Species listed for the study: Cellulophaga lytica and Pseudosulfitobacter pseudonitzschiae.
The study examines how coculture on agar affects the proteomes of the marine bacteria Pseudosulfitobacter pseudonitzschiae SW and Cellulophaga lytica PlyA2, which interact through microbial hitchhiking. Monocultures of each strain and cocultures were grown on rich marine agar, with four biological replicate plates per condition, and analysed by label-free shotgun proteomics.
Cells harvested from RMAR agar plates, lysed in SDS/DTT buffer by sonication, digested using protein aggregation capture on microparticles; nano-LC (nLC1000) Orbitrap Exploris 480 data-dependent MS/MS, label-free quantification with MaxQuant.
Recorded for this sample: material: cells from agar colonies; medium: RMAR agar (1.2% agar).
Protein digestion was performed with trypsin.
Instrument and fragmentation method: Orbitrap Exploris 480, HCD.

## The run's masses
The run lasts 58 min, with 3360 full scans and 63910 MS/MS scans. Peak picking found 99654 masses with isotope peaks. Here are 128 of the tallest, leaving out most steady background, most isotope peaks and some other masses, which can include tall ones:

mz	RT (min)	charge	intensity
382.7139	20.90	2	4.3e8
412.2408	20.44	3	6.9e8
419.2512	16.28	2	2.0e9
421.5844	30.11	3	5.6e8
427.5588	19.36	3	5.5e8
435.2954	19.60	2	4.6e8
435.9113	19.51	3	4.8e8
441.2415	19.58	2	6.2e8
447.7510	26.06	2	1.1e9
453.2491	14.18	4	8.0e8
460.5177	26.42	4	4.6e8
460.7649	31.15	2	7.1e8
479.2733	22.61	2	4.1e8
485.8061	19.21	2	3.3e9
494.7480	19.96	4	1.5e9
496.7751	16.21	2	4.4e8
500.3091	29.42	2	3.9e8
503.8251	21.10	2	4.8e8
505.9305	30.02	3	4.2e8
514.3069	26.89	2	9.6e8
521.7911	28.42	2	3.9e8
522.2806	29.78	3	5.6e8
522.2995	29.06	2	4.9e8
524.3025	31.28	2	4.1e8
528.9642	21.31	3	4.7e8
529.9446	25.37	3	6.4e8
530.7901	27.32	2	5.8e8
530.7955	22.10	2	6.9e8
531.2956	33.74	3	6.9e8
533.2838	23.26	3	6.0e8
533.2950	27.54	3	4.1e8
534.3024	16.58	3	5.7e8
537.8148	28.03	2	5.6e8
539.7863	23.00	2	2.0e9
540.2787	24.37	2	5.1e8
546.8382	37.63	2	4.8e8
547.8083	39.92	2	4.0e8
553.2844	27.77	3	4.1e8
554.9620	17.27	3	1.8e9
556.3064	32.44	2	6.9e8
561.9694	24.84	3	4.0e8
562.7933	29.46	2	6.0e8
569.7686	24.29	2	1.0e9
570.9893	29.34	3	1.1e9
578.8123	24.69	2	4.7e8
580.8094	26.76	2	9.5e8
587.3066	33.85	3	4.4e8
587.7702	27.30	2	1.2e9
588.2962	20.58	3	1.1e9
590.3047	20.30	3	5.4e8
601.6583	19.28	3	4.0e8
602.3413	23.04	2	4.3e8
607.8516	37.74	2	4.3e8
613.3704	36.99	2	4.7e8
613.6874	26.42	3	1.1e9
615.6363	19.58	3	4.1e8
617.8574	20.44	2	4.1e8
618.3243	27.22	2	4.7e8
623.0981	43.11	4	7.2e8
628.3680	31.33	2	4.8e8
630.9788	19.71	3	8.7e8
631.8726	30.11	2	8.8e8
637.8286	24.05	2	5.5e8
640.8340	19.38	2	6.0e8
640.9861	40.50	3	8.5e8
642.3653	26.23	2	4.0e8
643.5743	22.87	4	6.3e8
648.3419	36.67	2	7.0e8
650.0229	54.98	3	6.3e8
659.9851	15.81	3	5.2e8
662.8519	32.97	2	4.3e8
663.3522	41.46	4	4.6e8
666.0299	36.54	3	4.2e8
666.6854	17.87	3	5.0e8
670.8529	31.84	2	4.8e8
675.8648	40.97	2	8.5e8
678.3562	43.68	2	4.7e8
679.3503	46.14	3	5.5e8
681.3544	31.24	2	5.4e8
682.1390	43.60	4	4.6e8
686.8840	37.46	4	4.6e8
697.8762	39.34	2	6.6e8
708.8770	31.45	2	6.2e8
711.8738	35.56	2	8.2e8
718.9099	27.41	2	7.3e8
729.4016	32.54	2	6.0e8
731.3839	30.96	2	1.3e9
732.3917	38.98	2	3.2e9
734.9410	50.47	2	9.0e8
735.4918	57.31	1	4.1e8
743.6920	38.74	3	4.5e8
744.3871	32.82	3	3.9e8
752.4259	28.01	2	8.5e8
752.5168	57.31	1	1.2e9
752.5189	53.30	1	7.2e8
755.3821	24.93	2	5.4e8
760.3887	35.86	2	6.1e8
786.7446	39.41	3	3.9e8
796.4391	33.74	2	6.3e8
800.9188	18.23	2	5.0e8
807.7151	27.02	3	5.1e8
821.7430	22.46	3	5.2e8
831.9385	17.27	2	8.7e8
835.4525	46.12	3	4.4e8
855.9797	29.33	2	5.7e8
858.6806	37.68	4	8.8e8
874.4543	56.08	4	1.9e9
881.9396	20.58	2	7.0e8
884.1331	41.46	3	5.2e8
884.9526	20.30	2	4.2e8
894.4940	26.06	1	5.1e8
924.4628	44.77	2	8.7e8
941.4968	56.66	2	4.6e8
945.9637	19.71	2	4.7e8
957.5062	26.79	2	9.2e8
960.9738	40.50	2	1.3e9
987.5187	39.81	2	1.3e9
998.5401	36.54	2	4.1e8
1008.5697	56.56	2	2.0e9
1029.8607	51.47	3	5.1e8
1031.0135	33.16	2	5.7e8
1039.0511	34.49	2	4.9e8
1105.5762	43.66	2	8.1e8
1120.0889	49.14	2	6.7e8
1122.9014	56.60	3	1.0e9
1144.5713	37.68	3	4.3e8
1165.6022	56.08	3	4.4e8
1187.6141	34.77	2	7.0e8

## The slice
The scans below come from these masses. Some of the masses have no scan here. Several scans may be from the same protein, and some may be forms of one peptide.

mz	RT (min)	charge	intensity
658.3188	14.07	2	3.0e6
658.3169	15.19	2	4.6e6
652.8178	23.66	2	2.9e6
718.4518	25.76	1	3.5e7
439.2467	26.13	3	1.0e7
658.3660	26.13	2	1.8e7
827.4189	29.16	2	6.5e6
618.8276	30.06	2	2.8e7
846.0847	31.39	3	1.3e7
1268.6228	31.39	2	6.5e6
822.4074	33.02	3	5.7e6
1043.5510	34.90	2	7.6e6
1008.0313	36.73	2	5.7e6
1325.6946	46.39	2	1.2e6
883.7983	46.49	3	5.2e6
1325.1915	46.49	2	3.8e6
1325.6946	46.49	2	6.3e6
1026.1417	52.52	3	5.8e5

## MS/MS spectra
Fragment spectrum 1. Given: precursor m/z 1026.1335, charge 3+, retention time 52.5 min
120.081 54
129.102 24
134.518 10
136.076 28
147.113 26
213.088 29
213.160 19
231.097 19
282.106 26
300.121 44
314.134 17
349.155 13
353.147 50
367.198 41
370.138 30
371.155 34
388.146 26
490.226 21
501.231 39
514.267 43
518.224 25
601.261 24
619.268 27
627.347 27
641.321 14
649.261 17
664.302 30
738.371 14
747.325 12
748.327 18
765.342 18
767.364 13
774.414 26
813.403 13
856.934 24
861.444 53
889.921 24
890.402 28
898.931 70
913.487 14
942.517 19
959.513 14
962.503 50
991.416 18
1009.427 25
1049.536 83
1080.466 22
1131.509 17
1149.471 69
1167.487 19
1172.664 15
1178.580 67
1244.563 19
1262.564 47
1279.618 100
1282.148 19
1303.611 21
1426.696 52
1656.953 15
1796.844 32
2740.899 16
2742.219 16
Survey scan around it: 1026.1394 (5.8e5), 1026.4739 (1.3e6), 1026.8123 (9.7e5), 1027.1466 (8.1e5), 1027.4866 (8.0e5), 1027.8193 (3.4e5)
Peak identities:
* 147.113 = y1 +K
* 367.198 = y3 +GY
* 514.267 = y4 +F
* 627.347 = y5 +L
* 774.414 = y6 +F
* 861.444 = y7 +S
* 962.503 = y8 +T
* 1049.536 = y9 +S
* 1178.580 = y10 +E
* 1279.618 = y11 +T
* 1426.696 = y12 +F
* 1796.844 = y16
* 898.931 = y16++
* 388.146 = b4
* 501.231 = b5 +L
* 664.302 = b6 +Y
* 765.342 = b7 +T
* 1009.427 = b9 +DE
* 1080.466 = b10 +A
* 1167.487 = b11 +S
* 129.102 = y1-H2O
* 889.921 = y16-H2O++
* 890.402 = y16-NH3++
* 370.138 = b4-H2O
* 747.325 = b7-H2O
* 748.327 = b7-NH3
* 991.416 = b9-H2O
* 1149.471 = b11-H2O
* 1262.564 = b12-H2O
* 213.088 = int(PD)
* 231.097 = int(TE)
* 300.121 = int(PDS)
* 371.155 = int(PDSA)
* 518.224 = int(PDSAF)
* 120.081 = imm. F
* 136.076 = imm. Y
Suggested sequence: DGSQLYTDEASIPDSAFTESTSFLFGYK (90%)
Source protein: Conserved repeat domain protein (Celly_3091, F0RDG6)

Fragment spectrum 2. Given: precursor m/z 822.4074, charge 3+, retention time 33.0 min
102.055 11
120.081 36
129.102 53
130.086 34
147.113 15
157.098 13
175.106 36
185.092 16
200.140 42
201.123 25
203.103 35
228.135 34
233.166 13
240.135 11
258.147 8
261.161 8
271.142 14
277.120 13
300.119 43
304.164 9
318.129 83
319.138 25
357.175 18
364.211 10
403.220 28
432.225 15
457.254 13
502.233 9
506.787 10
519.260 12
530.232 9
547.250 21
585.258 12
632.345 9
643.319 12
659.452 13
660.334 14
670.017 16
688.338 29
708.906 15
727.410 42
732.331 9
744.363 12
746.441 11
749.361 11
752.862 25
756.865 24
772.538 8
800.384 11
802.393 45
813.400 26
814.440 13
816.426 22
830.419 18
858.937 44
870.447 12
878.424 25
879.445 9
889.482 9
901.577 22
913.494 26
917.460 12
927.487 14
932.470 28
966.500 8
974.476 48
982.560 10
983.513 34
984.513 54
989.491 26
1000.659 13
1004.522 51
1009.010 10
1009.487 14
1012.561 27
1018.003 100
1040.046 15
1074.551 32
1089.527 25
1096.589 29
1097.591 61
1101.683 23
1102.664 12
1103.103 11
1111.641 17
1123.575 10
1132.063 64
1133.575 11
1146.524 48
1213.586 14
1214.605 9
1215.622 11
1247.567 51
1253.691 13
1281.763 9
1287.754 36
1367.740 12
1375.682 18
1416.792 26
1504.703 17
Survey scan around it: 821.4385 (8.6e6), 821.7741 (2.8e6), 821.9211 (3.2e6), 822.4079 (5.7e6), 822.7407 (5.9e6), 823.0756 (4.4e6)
Peak identities:
* 304.164 = y2 +ER
* 727.410 = y6
* 364.211 = y6++
* 830.419 = y7 +C
* 917.460 = y8 +S
* 974.476 = y9 +G
* 1146.524 = y11 +GD
* 1247.567 = y12 +T
* 1375.682 = y13 +K
* 688.338 = y13++
* 1504.703 = y14 +E
* 752.862 = y14++
* 802.393 = y15++ +V
* 858.937 = y16++ +I
* 932.470 = y17++ +F
* 989.491 = y18++ +N
* 1018.003 = y19++ +G
* 1074.551 = y20++ +I
* 1132.063 = y21++ +D
* 203.103 = b2 +TT
* 318.129 = b3 +D
* 749.361 = b7
* 660.334 = b12++
* 813.400 = y7-NH3
* 1009.010 = y19-H2O++
* 1009.487 = y19-NH3++
* 185.092 = b2-H2O
* 300.119 = b3-H2O
* 585.258 = b6-NH3
* 732.331 = b7-NH3
* 175.106 = a2
* 200.140 = int(NL-CO)
* 228.135 = int(NL)
* 233.166 = int(FI-CO)
* 240.135 = int(EK-H2O)
* 258.147 = int(EK)
* 261.161 = int(FI)
* 432.225 = int(IGNF)
* 102.055 = imm. E
* 120.081 = imm. F
Suggested sequence: TTDIGNFIVEKTGDGSCPNLVER (90%)
Source protein: Conserved repeat domain protein (Celly_3091, F0RDG6)

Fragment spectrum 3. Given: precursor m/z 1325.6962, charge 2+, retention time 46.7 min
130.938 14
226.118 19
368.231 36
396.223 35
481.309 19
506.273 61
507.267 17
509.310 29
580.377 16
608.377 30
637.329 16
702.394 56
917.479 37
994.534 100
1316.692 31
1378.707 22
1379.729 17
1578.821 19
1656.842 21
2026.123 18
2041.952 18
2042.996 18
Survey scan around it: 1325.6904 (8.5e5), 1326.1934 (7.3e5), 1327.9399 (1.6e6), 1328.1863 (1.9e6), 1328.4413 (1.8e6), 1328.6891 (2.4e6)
Peak identities:
* 506.273 = y4
* 702.394 = y6 +PV
* 917.479 = y8 +TN
* 1378.707 = y12
* 1578.821 = y14 +TV
* 226.118 = b3 +GPA
* 396.223 = b5 +GI
* 509.310 = b6 +L
* 608.377 = b7 +V
* 368.231 = a5
* 481.309 = a6
* 580.377 = a7
* 1316.692 = prec-NH3++
Suggested sequence: GPAGILVNGEYTVTNFVTNPVPSFR selected as M+1 (80%); else GPAGILVN[+0.9840]GEYTVTNFVTNPVPSFR (10%)
Source protein: Conserved repeat domain protein (Celly_3091, F0RDG6)

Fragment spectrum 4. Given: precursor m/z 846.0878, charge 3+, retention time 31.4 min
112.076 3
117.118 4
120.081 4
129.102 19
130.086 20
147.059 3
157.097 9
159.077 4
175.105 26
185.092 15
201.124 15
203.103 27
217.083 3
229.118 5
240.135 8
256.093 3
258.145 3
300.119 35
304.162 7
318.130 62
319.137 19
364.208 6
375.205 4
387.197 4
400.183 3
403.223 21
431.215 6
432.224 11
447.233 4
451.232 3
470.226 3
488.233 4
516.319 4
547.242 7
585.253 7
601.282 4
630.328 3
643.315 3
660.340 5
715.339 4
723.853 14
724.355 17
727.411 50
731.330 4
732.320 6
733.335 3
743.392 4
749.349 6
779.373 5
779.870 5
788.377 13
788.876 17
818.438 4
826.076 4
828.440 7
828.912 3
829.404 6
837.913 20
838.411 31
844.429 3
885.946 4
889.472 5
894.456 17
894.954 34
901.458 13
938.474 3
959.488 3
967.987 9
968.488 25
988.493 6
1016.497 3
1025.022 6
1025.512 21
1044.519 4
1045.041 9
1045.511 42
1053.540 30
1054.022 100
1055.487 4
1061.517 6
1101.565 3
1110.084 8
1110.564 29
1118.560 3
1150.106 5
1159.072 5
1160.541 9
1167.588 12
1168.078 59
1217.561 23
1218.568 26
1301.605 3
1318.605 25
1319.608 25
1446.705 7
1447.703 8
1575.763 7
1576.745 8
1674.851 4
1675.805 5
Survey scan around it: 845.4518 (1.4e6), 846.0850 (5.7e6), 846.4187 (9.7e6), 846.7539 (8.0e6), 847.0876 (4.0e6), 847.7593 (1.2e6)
Compared with scan 2, this peptide measures about 71.04 Da heavier. Shared peaks include scan 2's b2, b3, b7, b12++, y2, y6 and y6++. Shifted by that mass: that scan's y7 to 901.458, y8 to 988.493, y9 to 1045.511, y11 to 1217.561, y12 to 1318.605.
Peak identities:
* 304.162 = y2 +ER
* 516.319 = y4 +LV
* 727.411 = y6 +PN
* 364.208 = y6++
* 901.458 = y7 +C[+71.0371]
* 451.232 = y7++
* 988.493 = y8 +S
* 1045.511 = y9 +G
* 1160.541 = y10 +D
* 1217.561 = y11 +G
* 1318.605 = y12 +T
* 1446.705 = y13 +K
* 723.853 = y13++
* 788.377 = y14++ +E
* 837.913 = y15++ +V
* 894.456 = y16++ +I
* 967.987 = y17++ +F
* 1167.588 = y21++
* 203.103 = b2 +TT
* 318.130 = b3 +D
* 431.215 = b4 +I
* 488.233 = b5 +G
* 749.349 = b7 +NF
* 660.340 = b12++
* 715.339 = y13-NH3++
* 779.373 = y14-H2O++
* 779.870 = y14-NH3++
* 828.912 = y15-H2O++
* 829.404 = y15-NH3++
* 885.946 = y16-NH3++
* 1016.497 = y18-NH3++
* 1044.519 = y19-H2O++
* 1159.072 = y21-NH3++
* 185.092 = b2-H2O
* 300.119 = b3-H2O
* 470.226 = b5-H2O
* 585.253 = b6-NH3
* 731.330 = b7-H2O
* 732.320 = b7-NH3
* 844.429 = b8-H2O
* 175.105 = a2
* 159.077 = int(TG)
* 201.124 = int(DI-CO)
* 217.083 = int(TD)
* 229.118 = int(DI)
* 240.135 = int(EK-H2O)
* 258.145 = int(EK)
* 375.205 = int(NFI)
* 400.183 = int(DIGN)
* 432.224 = int(IGNF)
* 120.081 = imm. F
* 724.355 = y13++ 13C
* 788.876 = y14++ 13C
* 838.411 = y15++ 13C
* 894.954 = y16++ 13C
* 1218.568 = y11 13C
* 1319.608 = y12 13C
* 1447.703 = y13 13C
Suggested sequence: TTDIGNFIVEKTGDGSC[+71.0371]PNLVER (90%)
Source protein: Conserved repeat domain protein (Celly_3091, F0RDG6)

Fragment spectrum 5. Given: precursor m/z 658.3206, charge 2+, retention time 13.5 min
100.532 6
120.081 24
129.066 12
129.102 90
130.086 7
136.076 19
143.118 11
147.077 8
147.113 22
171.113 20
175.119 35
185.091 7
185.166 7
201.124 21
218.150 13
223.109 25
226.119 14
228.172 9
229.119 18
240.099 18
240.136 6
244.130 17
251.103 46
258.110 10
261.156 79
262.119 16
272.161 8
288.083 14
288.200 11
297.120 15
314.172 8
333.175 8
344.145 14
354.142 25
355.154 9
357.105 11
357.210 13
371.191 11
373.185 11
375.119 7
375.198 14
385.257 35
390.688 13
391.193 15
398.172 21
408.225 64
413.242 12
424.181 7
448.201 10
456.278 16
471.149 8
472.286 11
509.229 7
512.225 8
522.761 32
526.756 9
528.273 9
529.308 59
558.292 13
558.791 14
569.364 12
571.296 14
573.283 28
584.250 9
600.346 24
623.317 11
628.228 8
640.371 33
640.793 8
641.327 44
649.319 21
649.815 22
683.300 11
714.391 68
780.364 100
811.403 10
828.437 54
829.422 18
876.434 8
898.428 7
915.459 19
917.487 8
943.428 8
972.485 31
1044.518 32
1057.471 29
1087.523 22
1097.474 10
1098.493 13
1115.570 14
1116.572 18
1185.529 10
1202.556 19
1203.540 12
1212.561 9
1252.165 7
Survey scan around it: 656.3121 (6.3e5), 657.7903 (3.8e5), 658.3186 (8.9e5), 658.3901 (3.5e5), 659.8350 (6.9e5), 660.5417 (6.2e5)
Peak identities:
* 175.119 = y1 +R
* 288.200 = y2 +L
* 385.257 = y3 +P
* 472.286 = y4 +S
* 529.308 = y5 +G
* 600.346 = y6 +A
* 714.391 = y8 +GG
* 828.437 = y9 +N
* 915.459 = y10 +S
* 972.485 = y11 +G
* 1087.523 = y12 +D
* 1202.556 = y13 +D
* 229.119 = b2 +LD
* 344.145 = b3 +D
* 811.403 = y9-NH3
* 898.428 = y10-NH3
* 1185.529 = y13-NH3
* 201.124 = a2
* 649.319 = prec-H2O++
* 649.815 = prec-NH3++
* 288.083 = int(DDG)
Suggested sequence: LDDGSNGGAGSPLR (99%)
Source protein: Conserved repeat domain protein (Celly_3091, F0RDG6)

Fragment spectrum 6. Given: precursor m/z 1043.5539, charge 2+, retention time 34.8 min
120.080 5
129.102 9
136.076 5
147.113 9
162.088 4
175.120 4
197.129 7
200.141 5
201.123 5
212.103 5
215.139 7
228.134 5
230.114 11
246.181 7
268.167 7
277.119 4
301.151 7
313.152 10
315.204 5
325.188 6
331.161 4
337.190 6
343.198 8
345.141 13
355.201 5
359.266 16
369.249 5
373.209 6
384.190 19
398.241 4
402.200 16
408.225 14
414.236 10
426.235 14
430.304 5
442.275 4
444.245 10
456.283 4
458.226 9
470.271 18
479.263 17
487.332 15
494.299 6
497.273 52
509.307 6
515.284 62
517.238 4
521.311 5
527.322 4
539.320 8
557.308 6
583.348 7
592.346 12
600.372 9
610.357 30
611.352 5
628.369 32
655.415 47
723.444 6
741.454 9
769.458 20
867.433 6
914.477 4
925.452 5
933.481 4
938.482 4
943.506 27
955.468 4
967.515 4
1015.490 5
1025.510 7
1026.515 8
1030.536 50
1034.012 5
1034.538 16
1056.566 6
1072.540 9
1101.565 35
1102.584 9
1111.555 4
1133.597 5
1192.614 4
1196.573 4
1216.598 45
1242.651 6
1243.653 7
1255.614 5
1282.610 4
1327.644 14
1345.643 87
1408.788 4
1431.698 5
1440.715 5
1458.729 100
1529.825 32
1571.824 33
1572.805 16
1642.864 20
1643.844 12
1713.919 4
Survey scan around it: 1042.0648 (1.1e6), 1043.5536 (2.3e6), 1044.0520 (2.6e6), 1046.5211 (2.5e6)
Peak identities:
* 147.113 = y1 +K
* 246.181 = y2 +V
* 359.266 = y3 +L
* 430.304 = y4 +A
* 487.332 = y5 +G
* 655.415 = y7 +PA
* 769.458 = y8 +N
* 943.506 = y9 +C[+71.0371]
* 1030.536 = y10 +S
* 1101.565 = y11 +A
* 1216.598 = y12 +D
* 1345.643 = y13 +E
* 1458.729 = y14 +I
* 1571.824 = y15 +I
* 1642.864 = y16 +A
* 215.139 = b2 +LT
* 373.209 = b4 +AS
* 444.245 = b5 +A
* 515.284 = b6 +A
* 628.369 = b7 +I
* 741.454 = b8 +I
* 1056.566 = b11 +EDA
* 1431.698 = b14 +SC[+71.0371]N
* 129.102 = y1-H2O
* 1327.644 = y13-H2O
* 1440.715 = y14-H2O
* 197.129 = b2-H2O
* 268.167 = b3-H2O
* 355.201 = b4-H2O
* 426.235 = b5-H2O
* 497.273 = b6-H2O
* 610.357 = b7-H2O
* 723.444 = b8-H2O
* 967.515 = b10-H2O
* 600.372 = a7
* 1034.538 = prec-H2O++
* 212.103 = int(NP)
* 230.114 = int(ASA)
* 301.151 = int(ASAA)
* 331.161 = int(TASA)
* 343.198 = int(SAAI)
* 369.249 = int(AAII)
* 509.307 = int(PAGALV)
Suggested sequence: LTASAAIIEDASC[+71.0371]NPAGALVK (90%)
Source protein: Conserved repeat domain protein (Celly_3091, F0RDG6)

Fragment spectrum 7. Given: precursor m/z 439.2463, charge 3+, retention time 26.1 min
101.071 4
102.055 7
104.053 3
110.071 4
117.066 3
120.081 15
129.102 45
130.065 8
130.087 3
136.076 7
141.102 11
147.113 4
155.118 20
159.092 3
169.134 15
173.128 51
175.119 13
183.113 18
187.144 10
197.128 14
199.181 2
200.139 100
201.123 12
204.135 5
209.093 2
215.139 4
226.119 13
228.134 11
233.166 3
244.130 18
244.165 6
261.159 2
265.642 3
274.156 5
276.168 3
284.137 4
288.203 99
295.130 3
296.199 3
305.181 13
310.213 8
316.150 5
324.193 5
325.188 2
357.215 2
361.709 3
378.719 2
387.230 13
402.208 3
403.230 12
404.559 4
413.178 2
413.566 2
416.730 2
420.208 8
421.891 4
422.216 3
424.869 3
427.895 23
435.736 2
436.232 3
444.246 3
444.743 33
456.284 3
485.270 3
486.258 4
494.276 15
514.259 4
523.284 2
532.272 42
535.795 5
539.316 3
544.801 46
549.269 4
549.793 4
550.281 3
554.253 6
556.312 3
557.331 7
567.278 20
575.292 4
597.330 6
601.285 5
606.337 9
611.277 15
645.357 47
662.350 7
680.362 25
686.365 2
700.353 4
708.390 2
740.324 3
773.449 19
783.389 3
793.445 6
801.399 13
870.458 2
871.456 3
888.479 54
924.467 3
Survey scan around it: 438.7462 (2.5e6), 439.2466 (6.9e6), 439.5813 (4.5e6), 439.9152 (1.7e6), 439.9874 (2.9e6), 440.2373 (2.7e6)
Peak identities:
* 175.119 = y1 +R
* 288.203 = y2 +L
* 403.230 = y3 +D
* 532.272 = y4 +E
* 645.357 = y5 +I
* 773.449 = y6 +K
* 387.230 = y6++
* 888.479 = y7 +D
* 444.743 = y7++
* 494.276 = y8++ +V
* 544.801 = y9++ +T
* 228.134 = b2 +NI
* 514.259 = y4-H2O
* 378.719 = y6-NH3++
* 871.456 = y7-NH3
* 435.736 = y7-H2O++
* 436.232 = y7-NH3++
* 485.270 = y8-H2O++
* 535.795 = y9-H2O++
* 200.139 = a2
* 173.128 = int(TV-CO)
* 183.113 = int(TV-H2O)
* 187.144 = int(IT-CO)
* 197.128 = int(IT-H2O)
* 201.123 = int(TV)
* 215.139 = int(IT)
* 244.130 = int(DK)
* 316.150 = int(TVD)
* 357.215 = int(DKI)
* 444.246 = int(TVDK)
* 456.284 = int(VDKI)
* 486.258 = int(DKIE)
* 102.055 = imm. E
Suggested sequence: NITVDKIEDLR (99%)
Source protein: Conserved repeat domain protein (Celly_3091, F0RDG6)

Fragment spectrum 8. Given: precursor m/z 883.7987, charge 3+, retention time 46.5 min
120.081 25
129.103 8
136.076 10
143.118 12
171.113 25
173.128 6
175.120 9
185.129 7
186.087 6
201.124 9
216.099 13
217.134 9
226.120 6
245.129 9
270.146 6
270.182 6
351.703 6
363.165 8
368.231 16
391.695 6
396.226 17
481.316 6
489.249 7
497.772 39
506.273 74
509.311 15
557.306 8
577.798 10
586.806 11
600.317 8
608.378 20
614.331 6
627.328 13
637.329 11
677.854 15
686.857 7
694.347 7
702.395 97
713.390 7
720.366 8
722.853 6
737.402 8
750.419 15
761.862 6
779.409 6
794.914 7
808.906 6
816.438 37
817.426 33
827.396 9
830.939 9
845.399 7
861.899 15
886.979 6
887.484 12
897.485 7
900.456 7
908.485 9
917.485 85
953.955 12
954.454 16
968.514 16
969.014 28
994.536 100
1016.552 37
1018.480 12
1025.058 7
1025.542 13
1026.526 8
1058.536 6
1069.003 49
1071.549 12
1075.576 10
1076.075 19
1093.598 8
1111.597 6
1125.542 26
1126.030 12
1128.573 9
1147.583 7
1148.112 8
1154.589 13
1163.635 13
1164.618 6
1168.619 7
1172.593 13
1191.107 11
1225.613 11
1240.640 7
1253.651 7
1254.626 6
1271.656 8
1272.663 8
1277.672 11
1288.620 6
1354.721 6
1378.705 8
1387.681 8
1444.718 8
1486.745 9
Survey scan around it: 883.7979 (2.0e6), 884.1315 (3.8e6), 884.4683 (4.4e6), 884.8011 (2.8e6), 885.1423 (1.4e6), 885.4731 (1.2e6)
Peak identities:
* 175.120 = y1 +R
* 506.273 = y4 +PSF
* 702.395 = y6 +PV
* 351.703 = y6++
* 816.438 = y7 +N
* 917.485 = y8 +T
* 1016.552 = y9 +V
* 1163.635 = y10 +F
* 1277.672 = y11 +N
* 1378.705 = y12 +T
* 226.120 = b3 +GPA
* 396.226 = b5 +GI
* 509.311 = b6 +L
* 608.378 = b7 +V
* 908.485 = b10 +NGE
* 1071.549 = b11 +Y
* 1172.593 = b12 +T
* 1271.656 = b13 +V
* 1486.745 = b15 +TN
* 489.249 = y4-NH3
* 245.129 = y4-NH3++
* 900.456 = y8-NH3
* 1154.589 = b12-H2O
* 1253.651 = b13-H2O
* 1254.626 = b13-NH3
* 368.231 = a5
* 481.316 = a6
* 363.165 = int(TNF)
* 120.081 = imm. F
* 136.076 = imm. Y
* 1272.663 = b13 13C
Suggested sequence: GPAGILVNGEYTVTNFVTNPVPSFR (99%)
Source protein: Conserved repeat domain protein (Celly_3091, F0RDG6)

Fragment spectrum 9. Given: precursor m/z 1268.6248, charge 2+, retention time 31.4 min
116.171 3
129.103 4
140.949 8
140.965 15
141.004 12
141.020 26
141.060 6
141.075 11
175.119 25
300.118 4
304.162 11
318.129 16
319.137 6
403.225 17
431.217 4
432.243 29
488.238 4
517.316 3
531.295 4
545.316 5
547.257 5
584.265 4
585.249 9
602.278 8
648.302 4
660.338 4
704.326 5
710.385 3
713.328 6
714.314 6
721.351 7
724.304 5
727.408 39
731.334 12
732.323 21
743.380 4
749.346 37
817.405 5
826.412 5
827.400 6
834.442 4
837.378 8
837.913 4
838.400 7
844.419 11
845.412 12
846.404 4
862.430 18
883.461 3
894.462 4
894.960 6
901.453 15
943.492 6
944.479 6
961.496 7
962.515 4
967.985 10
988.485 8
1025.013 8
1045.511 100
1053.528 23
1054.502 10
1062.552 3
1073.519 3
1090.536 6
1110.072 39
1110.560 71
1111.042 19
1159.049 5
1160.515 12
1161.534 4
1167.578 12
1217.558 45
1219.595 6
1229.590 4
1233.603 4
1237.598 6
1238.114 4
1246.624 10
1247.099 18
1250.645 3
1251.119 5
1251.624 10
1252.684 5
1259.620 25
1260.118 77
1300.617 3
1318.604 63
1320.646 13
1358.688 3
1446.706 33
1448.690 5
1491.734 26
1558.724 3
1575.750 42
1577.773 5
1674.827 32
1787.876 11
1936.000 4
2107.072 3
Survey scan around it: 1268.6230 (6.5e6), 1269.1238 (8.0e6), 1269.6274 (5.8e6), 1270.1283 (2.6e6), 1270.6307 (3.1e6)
Same neutral mass as scan 4, at another charge and at about the same time. The peaks in common include scan 4's y10, y11, y12, y13, y15++, y16++, y17++ and y21++.
Peak identities:
* 175.119 = y1 +R
* 304.162 = y2 +E
* 403.225 = y3 +V
* 727.408 = y6 +PNL
* 901.453 = y7 +C[+71.0371]
* 988.485 = y8 +S
* 1045.511 = y9 +G
* 1160.515 = y10 +D
* 1217.558 = y11 +G
* 1318.604 = y12 +T
* 1446.706 = y13 +K
* 1575.750 = y14 +E
* 1674.827 = y15 +V
* 837.913 = y15++
* 1787.876 = y16 +I
* 894.462 = y16++
* 967.985 = y17++ +F
* 1025.013 = y18++ +N
* 1053.528 = y19++ +G
* 1110.072 = y20++ +I
* 1167.578 = y21++ +D
* 318.129 = b3 +TTD
* 431.217 = b4 +I
* 488.238 = b5 +G
* 602.278 = b6 +N
* 749.346 = b7 +F
* 862.430 = b8 +I
* 961.496 = b9 +V
* 1090.536 = b10 +E
* 660.338 = b12++ +KT
* 1491.734 = b14 +GD
* 710.385 = y6-NH3
* 883.461 = y7-H2O
* 1300.617 = y12-H2O
* 1558.724 = y14-NH3
* 1159.049 = y21-NH3++
* 300.118 = b3-H2O
* 584.265 = b6-H2O
* 585.249 = b6-NH3
* 731.334 = b7-H2O
* 732.323 = b7-NH3
* 844.419 = b8-H2O
* 845.412 = b8-NH3
* 943.492 = b9-H2O
* 944.479 = b9-NH3
* 1073.519 = b10-NH3
* 1358.688 = b13-H2O
* 721.351 = a7
* 834.442 = a8
* 1062.552 = a10
* 1259.620 = prec-H2O++
* 1260.118 = prec-NH3++
* 894.960 = y16++ 13C
Suggested sequence: TTDIGNFIVEKTGDGSC[+71.0371]PNLVER (90%)
Source protein: Conserved repeat domain protein (Celly_3091, F0RDG6)

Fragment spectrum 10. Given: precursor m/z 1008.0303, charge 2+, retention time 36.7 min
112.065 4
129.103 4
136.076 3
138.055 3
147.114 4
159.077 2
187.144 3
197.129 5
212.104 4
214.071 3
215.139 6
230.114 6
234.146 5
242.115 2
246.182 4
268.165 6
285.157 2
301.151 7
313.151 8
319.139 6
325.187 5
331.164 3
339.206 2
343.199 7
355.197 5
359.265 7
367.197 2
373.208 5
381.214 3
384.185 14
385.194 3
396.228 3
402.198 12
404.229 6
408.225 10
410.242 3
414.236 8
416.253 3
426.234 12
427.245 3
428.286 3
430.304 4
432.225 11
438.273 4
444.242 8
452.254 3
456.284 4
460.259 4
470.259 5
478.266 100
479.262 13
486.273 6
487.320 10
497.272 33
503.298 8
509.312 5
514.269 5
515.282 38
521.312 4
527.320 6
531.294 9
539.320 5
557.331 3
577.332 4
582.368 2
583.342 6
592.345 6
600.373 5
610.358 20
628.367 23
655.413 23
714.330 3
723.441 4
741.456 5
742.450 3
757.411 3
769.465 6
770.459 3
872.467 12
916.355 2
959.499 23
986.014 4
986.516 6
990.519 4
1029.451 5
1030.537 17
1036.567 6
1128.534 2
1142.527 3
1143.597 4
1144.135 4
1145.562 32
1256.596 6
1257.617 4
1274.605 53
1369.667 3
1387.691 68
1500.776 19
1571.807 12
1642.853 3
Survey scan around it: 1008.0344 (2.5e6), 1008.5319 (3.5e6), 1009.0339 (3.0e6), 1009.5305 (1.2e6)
Compared with scan 6, the neutral mass is about 71.05 Da lighter. The peaks in common include scan 6's b8, y1, y2, y3, y4, y5, y7 and y8. Shifted by that mass: that scan's y9 to 872.467, y10 to 959.499, y11 to 1030.537, y12 to 1145.562, y13 to 1274.605.
Peak identities:
* 147.114 = y1 +K
* 246.182 = y2 +V
* 359.265 = y3 +L
* 430.304 = y4 +A
* 487.320 = y5 +G
* 655.413 = y7 +PA
* 769.465 = y8 +N
* 872.467 = y9 +C
* 959.499 = y10 +S
* 1030.537 = y11 +A
* 1145.562 = y12 +D
* 1274.605 = y13 +E
* 1387.691 = y14 +I
* 1500.776 = y15 +I
* 1571.807 = y16 +A
* 1642.853 = y17 +A
* 215.139 = b2 +LT
* 373.208 = b4 +AS
* 444.242 = b5 +A
* 515.282 = b6 +A
* 628.367 = b7 +I
* 741.456 = b8 +I
* 1143.597 = b12
* 129.103 = y1-H2O
* 1128.534 = y12-NH3
* 1256.596 = y13-H2O
* 197.129 = b2-H2O
* 268.165 = b3-H2O
* 355.197 = b4-H2O
* 426.234 = b5-H2O
* 497.272 = b6-H2O
* 610.358 = b7-H2O
* 723.441 = b8-H2O
* 187.144 = a2
* 416.253 = a5
* 600.373 = a7
* 159.077 = int(AS)
* 212.104 = int(NP)
* 230.114 = int(ASA)
* 301.151 = int(ASAA)
* 331.164 = int(TASA)
* 343.199 = int(SAAI)
* 410.242 = int(PAGAL)
* 509.312 = int(PAGALV)
Suggested sequence: LTASAAIIEDASCNPAGALVK (90%)
Source protein: Conserved repeat domain protein (Celly_3091, F0RDG6)

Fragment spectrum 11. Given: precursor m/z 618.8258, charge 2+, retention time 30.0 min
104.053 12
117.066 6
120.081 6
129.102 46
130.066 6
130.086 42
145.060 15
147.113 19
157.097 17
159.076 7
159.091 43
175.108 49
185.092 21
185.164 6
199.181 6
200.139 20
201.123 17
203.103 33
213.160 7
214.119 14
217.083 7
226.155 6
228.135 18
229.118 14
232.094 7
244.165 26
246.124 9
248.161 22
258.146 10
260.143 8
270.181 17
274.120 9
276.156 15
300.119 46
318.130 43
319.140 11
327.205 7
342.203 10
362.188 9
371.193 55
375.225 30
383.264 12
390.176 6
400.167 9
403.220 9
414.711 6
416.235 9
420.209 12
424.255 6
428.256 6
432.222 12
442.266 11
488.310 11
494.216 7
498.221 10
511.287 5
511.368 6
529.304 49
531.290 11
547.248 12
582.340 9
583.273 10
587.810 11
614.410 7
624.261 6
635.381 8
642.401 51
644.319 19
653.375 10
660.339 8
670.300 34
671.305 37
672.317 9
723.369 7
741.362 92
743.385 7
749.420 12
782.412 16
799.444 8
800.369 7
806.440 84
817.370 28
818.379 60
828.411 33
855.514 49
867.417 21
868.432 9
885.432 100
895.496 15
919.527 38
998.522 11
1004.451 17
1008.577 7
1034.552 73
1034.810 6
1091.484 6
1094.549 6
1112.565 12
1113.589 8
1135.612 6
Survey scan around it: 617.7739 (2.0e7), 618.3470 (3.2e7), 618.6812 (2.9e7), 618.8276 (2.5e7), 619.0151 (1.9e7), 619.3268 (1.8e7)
Against scan 2, the neutral mass is about 1228.56 Da lighter. Recurring here: scan 2's b2 and b3. Moved by the same mass: scan 2's y13 to 147.113 (y1 here).
Peak identities:
* 147.113 = y1 +K
* 276.156 = y2 +E
* 375.225 = y3 +V
* 488.310 = y4 +I
* 635.381 = y5 +F
* 749.420 = y6 +N
* 806.440 = y7 +G
* 919.527 = y8 +I
* 1034.552 = y9 +D
* 203.103 = b2 +TT
* 318.130 = b3 +D
* 129.102 = y1-H2O
* 130.086 = y1-NH3
* 258.146 = y2-H2O
* 185.092 = b2-H2O
* 300.119 = b3-H2O
* 175.108 = a2
* 319.140 = int(GNF)
* 342.203 = int(IVE)
* 432.222 = int(IGNF)
* 120.081 = imm. F
Suggested sequence: TTDIGNFIVEK (99%)
Source protein: Conserved repeat domain protein (Celly_3091, F0RDG6)
Probably mixed in: MKGVLLVNLGSPDSPTPK/3 at m/z 618.35, with y2 244.165, b2 260.143, b4 416.235, y4 442.266, b6 642.401, y8 828.411, b8 855.514, y9 885.432, y10 998.522, y11 1112.565

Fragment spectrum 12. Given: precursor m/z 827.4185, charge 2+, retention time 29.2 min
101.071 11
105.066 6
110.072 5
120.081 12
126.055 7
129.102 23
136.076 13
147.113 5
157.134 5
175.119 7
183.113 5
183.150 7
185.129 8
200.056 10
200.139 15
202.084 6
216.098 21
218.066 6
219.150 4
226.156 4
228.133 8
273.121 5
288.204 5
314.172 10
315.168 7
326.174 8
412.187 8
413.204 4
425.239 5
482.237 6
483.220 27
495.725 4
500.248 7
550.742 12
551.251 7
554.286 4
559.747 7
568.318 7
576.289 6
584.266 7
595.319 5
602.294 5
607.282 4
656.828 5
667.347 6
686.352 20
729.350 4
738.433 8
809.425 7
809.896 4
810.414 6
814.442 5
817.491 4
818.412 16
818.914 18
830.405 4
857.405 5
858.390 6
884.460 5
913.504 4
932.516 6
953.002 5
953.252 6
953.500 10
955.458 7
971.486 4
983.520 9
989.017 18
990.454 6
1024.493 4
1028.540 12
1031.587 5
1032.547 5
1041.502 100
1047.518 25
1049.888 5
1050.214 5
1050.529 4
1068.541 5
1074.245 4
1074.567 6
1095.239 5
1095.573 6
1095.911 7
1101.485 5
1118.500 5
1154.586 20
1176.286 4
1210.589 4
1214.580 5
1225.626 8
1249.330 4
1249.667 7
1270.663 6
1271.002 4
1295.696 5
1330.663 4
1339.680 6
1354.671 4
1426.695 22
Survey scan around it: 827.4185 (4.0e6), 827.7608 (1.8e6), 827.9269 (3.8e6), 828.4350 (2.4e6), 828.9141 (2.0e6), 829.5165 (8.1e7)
Peak identities:
* 175.119 = y1 +R
* 288.204 = y2 +L
* 667.347 = y5 +SYE
* 830.405 = y6 +Y
* 1041.502 = y8 +PN
* 1154.586 = y9 +L
* 1225.626 = y10 +A
* 1339.680 = y11 +N
* 1426.695 = y12 +S
* 228.133 = b2 +QV
* 315.168 = b3 +S
* 500.248 = b5 +NA
* 412.187 = b4-NH3
* 482.237 = b5-H2O
* 483.220 = b5-NH3
* 595.319 = b6-H2O
* 101.071 = a1
* 200.139 = a2
* 818.412 = prec-H2O++
* 273.121 = int(SNA)
* 136.076 = imm. Y
* 818.914 = prec-H2O++ 13C
Suggested sequence: QVSNALPNYSYELR (99%)
Source protein: Conserved repeat domain protein (Celly_3091, F0RDG6)

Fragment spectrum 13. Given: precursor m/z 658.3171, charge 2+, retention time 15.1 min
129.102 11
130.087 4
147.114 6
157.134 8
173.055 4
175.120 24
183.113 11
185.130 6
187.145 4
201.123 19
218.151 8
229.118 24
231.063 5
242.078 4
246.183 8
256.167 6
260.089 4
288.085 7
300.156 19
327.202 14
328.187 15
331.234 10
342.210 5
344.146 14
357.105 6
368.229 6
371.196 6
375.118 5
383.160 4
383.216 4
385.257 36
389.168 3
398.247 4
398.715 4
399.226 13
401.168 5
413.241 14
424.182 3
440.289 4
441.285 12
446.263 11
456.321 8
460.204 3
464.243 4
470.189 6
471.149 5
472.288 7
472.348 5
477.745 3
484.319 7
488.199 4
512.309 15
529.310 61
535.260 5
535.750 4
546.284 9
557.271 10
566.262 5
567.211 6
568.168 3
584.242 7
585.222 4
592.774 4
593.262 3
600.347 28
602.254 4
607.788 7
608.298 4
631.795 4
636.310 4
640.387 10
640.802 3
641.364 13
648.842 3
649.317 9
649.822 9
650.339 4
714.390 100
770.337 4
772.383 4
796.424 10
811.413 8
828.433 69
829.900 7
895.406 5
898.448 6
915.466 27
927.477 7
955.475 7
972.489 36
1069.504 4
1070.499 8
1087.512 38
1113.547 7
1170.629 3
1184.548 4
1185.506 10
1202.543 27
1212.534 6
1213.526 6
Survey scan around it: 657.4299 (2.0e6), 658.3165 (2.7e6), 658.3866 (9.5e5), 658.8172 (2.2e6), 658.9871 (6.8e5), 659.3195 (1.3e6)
The same precursor as scan 5, but 2 min later. Shared peaks include that scan's y5, y6, y8, y9, y10, y11, y12 and y13.
Peak identities:
* 175.120 = y1 +R
* 385.257 = y3 +PL
* 472.288 = y4 +S
* 529.310 = y5 +G
* 600.347 = y6 +A
* 714.390 = y8 +GG
* 828.433 = y9 +N
* 915.466 = y10 +S
* 972.489 = y11 +G
* 1087.512 = y12 +D
* 1202.543 = y13 +D
* 229.118 = b2 +LD
* 344.146 = b3 +D
* 401.168 = b4 +G
* 488.199 = b5 +S
* 368.229 = y3-NH3
* 811.413 = y9-NH3
* 477.745 = y11-H2O++
* 1069.504 = y12-H2O
* 535.260 = y12-H2O++
* 535.750 = y12-NH3++
* 1185.506 = y13-NH3
* 592.774 = y13-H2O++
* 593.262 = y13-NH3++
* 383.160 = b4-H2O
* 470.189 = b5-H2O
* 585.222 = b6-NH3
* 201.123 = a2
* 460.204 = a5
* 649.317 = prec-H2O++
* 173.055 = int(DG)
* 231.063 = int(DD)
* 242.078 = int(DGS-H2O)
* 260.089 = int(DGS)
* 288.085 = int(DDG)
* 375.118 = int(DDGS)
* 649.822 = prec-H2O++ 13C
Suggested sequence: LDDGSNGGAGSPLR (99%)
Source protein: Conserved repeat domain protein (Celly_3091, F0RDG6)

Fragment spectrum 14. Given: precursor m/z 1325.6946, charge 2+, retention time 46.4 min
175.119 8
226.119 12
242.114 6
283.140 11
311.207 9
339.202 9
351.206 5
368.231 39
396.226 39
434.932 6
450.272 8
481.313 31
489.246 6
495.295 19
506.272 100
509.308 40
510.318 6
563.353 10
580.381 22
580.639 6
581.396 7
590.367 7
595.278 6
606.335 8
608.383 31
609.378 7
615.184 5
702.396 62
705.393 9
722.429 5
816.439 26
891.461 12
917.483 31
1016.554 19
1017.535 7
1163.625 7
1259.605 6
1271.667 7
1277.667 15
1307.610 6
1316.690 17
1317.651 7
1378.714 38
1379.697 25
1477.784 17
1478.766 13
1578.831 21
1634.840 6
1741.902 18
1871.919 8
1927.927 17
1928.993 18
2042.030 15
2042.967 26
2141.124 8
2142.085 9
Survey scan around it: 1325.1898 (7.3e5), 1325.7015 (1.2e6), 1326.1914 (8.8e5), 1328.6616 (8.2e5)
Peak identities:
* 175.119 = y1 +R
* 506.272 = y4 +PSF
* 702.396 = y6 +PV
* 816.439 = y7 +N
* 917.483 = y8 +T
* 1016.554 = y9 +V
* 1163.625 = y10 +F
* 1277.667 = y11 +N
* 1378.714 = y12 +T
* 1477.784 = y13 +V
* 1578.831 = y14 +T
* 1741.902 = y15 +Y
* 226.119 = b3 +GPA
* 283.140 = b4 +G
* 396.226 = b5 +I
* 509.308 = b6 +L
* 608.383 = b7 +V
* 722.429 = b8 +N
* 1271.667 = b13
* 489.246 = y4-NH3
* 590.367 = b7-H2O
* 705.393 = b8-NH3
* 891.461 = b10-NH3
* 368.231 = a5
* 481.313 = a6
* 580.381 = a7
* 1316.690 = prec-NH3++
* 339.202 = int(PAGI)
Suggested sequence: GPAGILVNGEYTVTNFVTNPVPSFR selected as M+1 (99%)
Source protein: Conserved repeat domain protein (Celly_3091, F0RDG6)

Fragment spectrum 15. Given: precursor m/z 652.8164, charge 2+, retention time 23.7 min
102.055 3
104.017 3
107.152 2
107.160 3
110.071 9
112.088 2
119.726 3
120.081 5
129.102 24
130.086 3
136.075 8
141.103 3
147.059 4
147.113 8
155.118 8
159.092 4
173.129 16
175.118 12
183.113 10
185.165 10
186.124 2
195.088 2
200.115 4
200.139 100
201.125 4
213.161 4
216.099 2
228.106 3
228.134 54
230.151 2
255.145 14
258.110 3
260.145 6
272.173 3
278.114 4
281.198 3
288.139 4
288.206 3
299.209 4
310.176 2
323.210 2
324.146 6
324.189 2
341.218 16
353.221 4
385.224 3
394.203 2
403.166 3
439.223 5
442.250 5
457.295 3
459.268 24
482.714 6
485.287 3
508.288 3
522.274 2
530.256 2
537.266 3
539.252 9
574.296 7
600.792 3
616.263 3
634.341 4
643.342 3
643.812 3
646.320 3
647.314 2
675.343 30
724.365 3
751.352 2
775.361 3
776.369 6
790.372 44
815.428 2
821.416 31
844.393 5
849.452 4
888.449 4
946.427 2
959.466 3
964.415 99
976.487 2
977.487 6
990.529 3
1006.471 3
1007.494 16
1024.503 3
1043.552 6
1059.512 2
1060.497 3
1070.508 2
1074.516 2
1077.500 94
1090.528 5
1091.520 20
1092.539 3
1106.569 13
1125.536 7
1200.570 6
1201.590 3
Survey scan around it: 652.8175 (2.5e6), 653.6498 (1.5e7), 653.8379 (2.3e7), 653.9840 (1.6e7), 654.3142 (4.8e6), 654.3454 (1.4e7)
Peak identities:
* 175.118 = y1 +R
* 288.206 = y2 +I
* 459.268 = y4 +GN
* 574.296 = y5 +D
* 675.343 = y6 +T
* 790.372 = y7 +D
* 964.415 = y8 +C[+71.0371]
* 482.714 = y8++
* 1077.500 = y9 +L
* 539.252 = y9++
* 228.134 = b2 +NI
* 341.218 = b3 +L
* 385.224 = y3-NH3
* 323.210 = b3-H2O
* 324.189 = b3-NH3
* 200.139 = a2
* 643.812 = prec-H2O++
* 260.145 = int(LC[+71.0371]-CO)
* 288.139 = int(LC[+71.0371])
* 403.166 = int(LC[+71.0371]D)
* 112.088 = imm. R-NH3
Suggested sequence: NILC[+71.0371]DTDGNIR (90%)
Source protein: Conserved repeat domain protein (Celly_3091, F0RDG6)

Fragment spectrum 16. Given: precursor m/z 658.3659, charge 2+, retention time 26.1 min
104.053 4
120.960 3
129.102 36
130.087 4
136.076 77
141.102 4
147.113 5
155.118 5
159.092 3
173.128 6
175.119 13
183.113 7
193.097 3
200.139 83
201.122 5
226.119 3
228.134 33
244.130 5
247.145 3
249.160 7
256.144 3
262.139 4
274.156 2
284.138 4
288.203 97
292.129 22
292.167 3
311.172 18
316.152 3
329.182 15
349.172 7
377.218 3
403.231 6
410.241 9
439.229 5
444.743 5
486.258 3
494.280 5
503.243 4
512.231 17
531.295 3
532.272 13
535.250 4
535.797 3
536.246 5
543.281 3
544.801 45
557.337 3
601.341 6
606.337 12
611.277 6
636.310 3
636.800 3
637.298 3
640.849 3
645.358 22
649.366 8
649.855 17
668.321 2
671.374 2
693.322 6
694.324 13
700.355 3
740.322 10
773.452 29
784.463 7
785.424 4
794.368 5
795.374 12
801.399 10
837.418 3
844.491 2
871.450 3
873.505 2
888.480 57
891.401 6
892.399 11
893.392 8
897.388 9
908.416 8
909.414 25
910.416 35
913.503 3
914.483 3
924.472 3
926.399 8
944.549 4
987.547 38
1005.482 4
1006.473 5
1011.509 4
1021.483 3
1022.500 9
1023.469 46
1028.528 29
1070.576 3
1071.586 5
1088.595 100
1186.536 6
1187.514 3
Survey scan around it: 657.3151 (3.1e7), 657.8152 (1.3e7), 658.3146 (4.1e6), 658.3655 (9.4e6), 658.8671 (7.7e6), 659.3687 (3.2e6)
The same neutral mass as scan 7, in a different charge state and at about the same time. Recurring here: scan 7's y3, y4, y5, y6, y7, y7++, y8++ and y9++.
Peak identities:
* 175.119 = y1 +R
* 288.203 = y2 +L
* 403.231 = y3 +D
* 532.272 = y4 +E
* 645.358 = y5 +I
* 773.452 = y6 +K
* 888.480 = y7 +D
* 444.743 = y7++
* 987.547 = y8 +V
* 494.280 = y8++
* 1088.595 = y9 +T
* 544.801 = y9++
* 601.341 = y10++ +I
* 228.134 = b2 +NI
* 329.182 = b3 +T
* 543.281 = b5 +VD
* 671.374 = b6 +K
* 784.463 = b7 +I
* 913.503 = b8 +E
* 1028.528 = b9 +D
* 871.450 = y7-NH3
* 1070.576 = y9-H2O
* 535.797 = y9-H2O++
* 311.172 = b3-H2O
* 410.241 = b4-H2O
* 1011.509 = b9-NH3
* 200.139 = a2
* 649.855 = prec-NH3++
* 173.128 = int(TV-CO)
* 183.113 = int(TV-H2O)
* 201.122 = int(TV)
* 244.130 = int(DK)
* 316.152 = int(TVD)
* 486.258 = int(DKIE)
Suggested sequence: NITVDKIEDLR (99%)
Source protein: Conserved repeat domain protein (Celly_3091, F0RDG6)
Probably mixed in: AGYLNTGTWSDK/2 at m/z 656.81, with y1 147.113, y2 262.139, b3 292.129, y3 349.172, y4 535.250, y6 693.322, y7 794.368, y8 908.416

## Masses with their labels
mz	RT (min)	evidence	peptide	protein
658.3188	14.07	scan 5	LDDGSNGGAGSPLR	Conserved repeat domain protein (F0RDG6)
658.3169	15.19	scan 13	LDDGSNGGAGSPLR	Conserved repeat domain protein (F0RDG6)
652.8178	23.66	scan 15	NILC[+71.0371]DTDGNIR	Conserved repeat domain protein (F0RDG6)
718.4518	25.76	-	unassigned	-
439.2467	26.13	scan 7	NITVDKIEDLR	Conserved repeat domain protein (F0RDG6)
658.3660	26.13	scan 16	NITVDKIEDLR	Conserved repeat domain protein (F0RDG6)
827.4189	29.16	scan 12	QVSNALPNYSYELR	Conserved repeat domain protein (F0RDG6)
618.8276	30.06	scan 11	TTDIGNFIVEK	Conserved repeat domain protein (F0RDG6)
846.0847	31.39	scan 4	TTDIGNFIVEKTGDGSC[+71.0371]PNLVER	Conserved repeat domain protein (F0RDG6)
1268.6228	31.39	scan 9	TTDIGNFIVEKTGDGSC[+71.0371]PNLVER	Conserved repeat domain protein (F0RDG6)
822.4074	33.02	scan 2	TTDIGNFIVEKTGDGSCPNLVER	Conserved repeat domain protein (F0RDG6)
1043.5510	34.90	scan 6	LTASAAIIEDASC[+71.0371]NPAGALVK	Conserved repeat domain protein (F0RDG6)
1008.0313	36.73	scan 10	LTASAAIIEDASCNPAGALVK	Conserved repeat domain protein (F0RDG6)
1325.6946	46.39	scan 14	GPAGILVNGEYTVTNFVTNPVPSFR selected as M+1	Conserved repeat domain protein (F0RDG6)
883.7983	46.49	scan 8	GPAGILVNGEYTVTNFVTNPVPSFR	Conserved repeat domain protein (F0RDG6)
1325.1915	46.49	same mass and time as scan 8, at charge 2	GPAGILVNGEYTVTNFVTNPVPSFR	Conserved repeat domain protein (F0RDG6)
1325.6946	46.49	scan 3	GPAGILVNGEYTVTNFVTNPVPSFR selected as M+1 (uncertain)	Conserved repeat domain protein (F0RDG6)
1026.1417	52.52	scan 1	DGSQLYTDEASIPDSAFTESTSFLFGYK	Conserved repeat domain protein (F0RDG6)

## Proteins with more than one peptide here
- Scans 1, 2, 3, 4, 5, 6, 7, 8, 9, 10, 11, 12, 13, 14, 15 and 16: 9 peptides of Conserved repeat domain protein (Celly_3091, F0RDG6). These scans cover residues 1281-1303, 1446-1456, 1549-1576, 1611-1621, 1658-1685, 1808-1828 and 1992-2016 of its 4283 residues.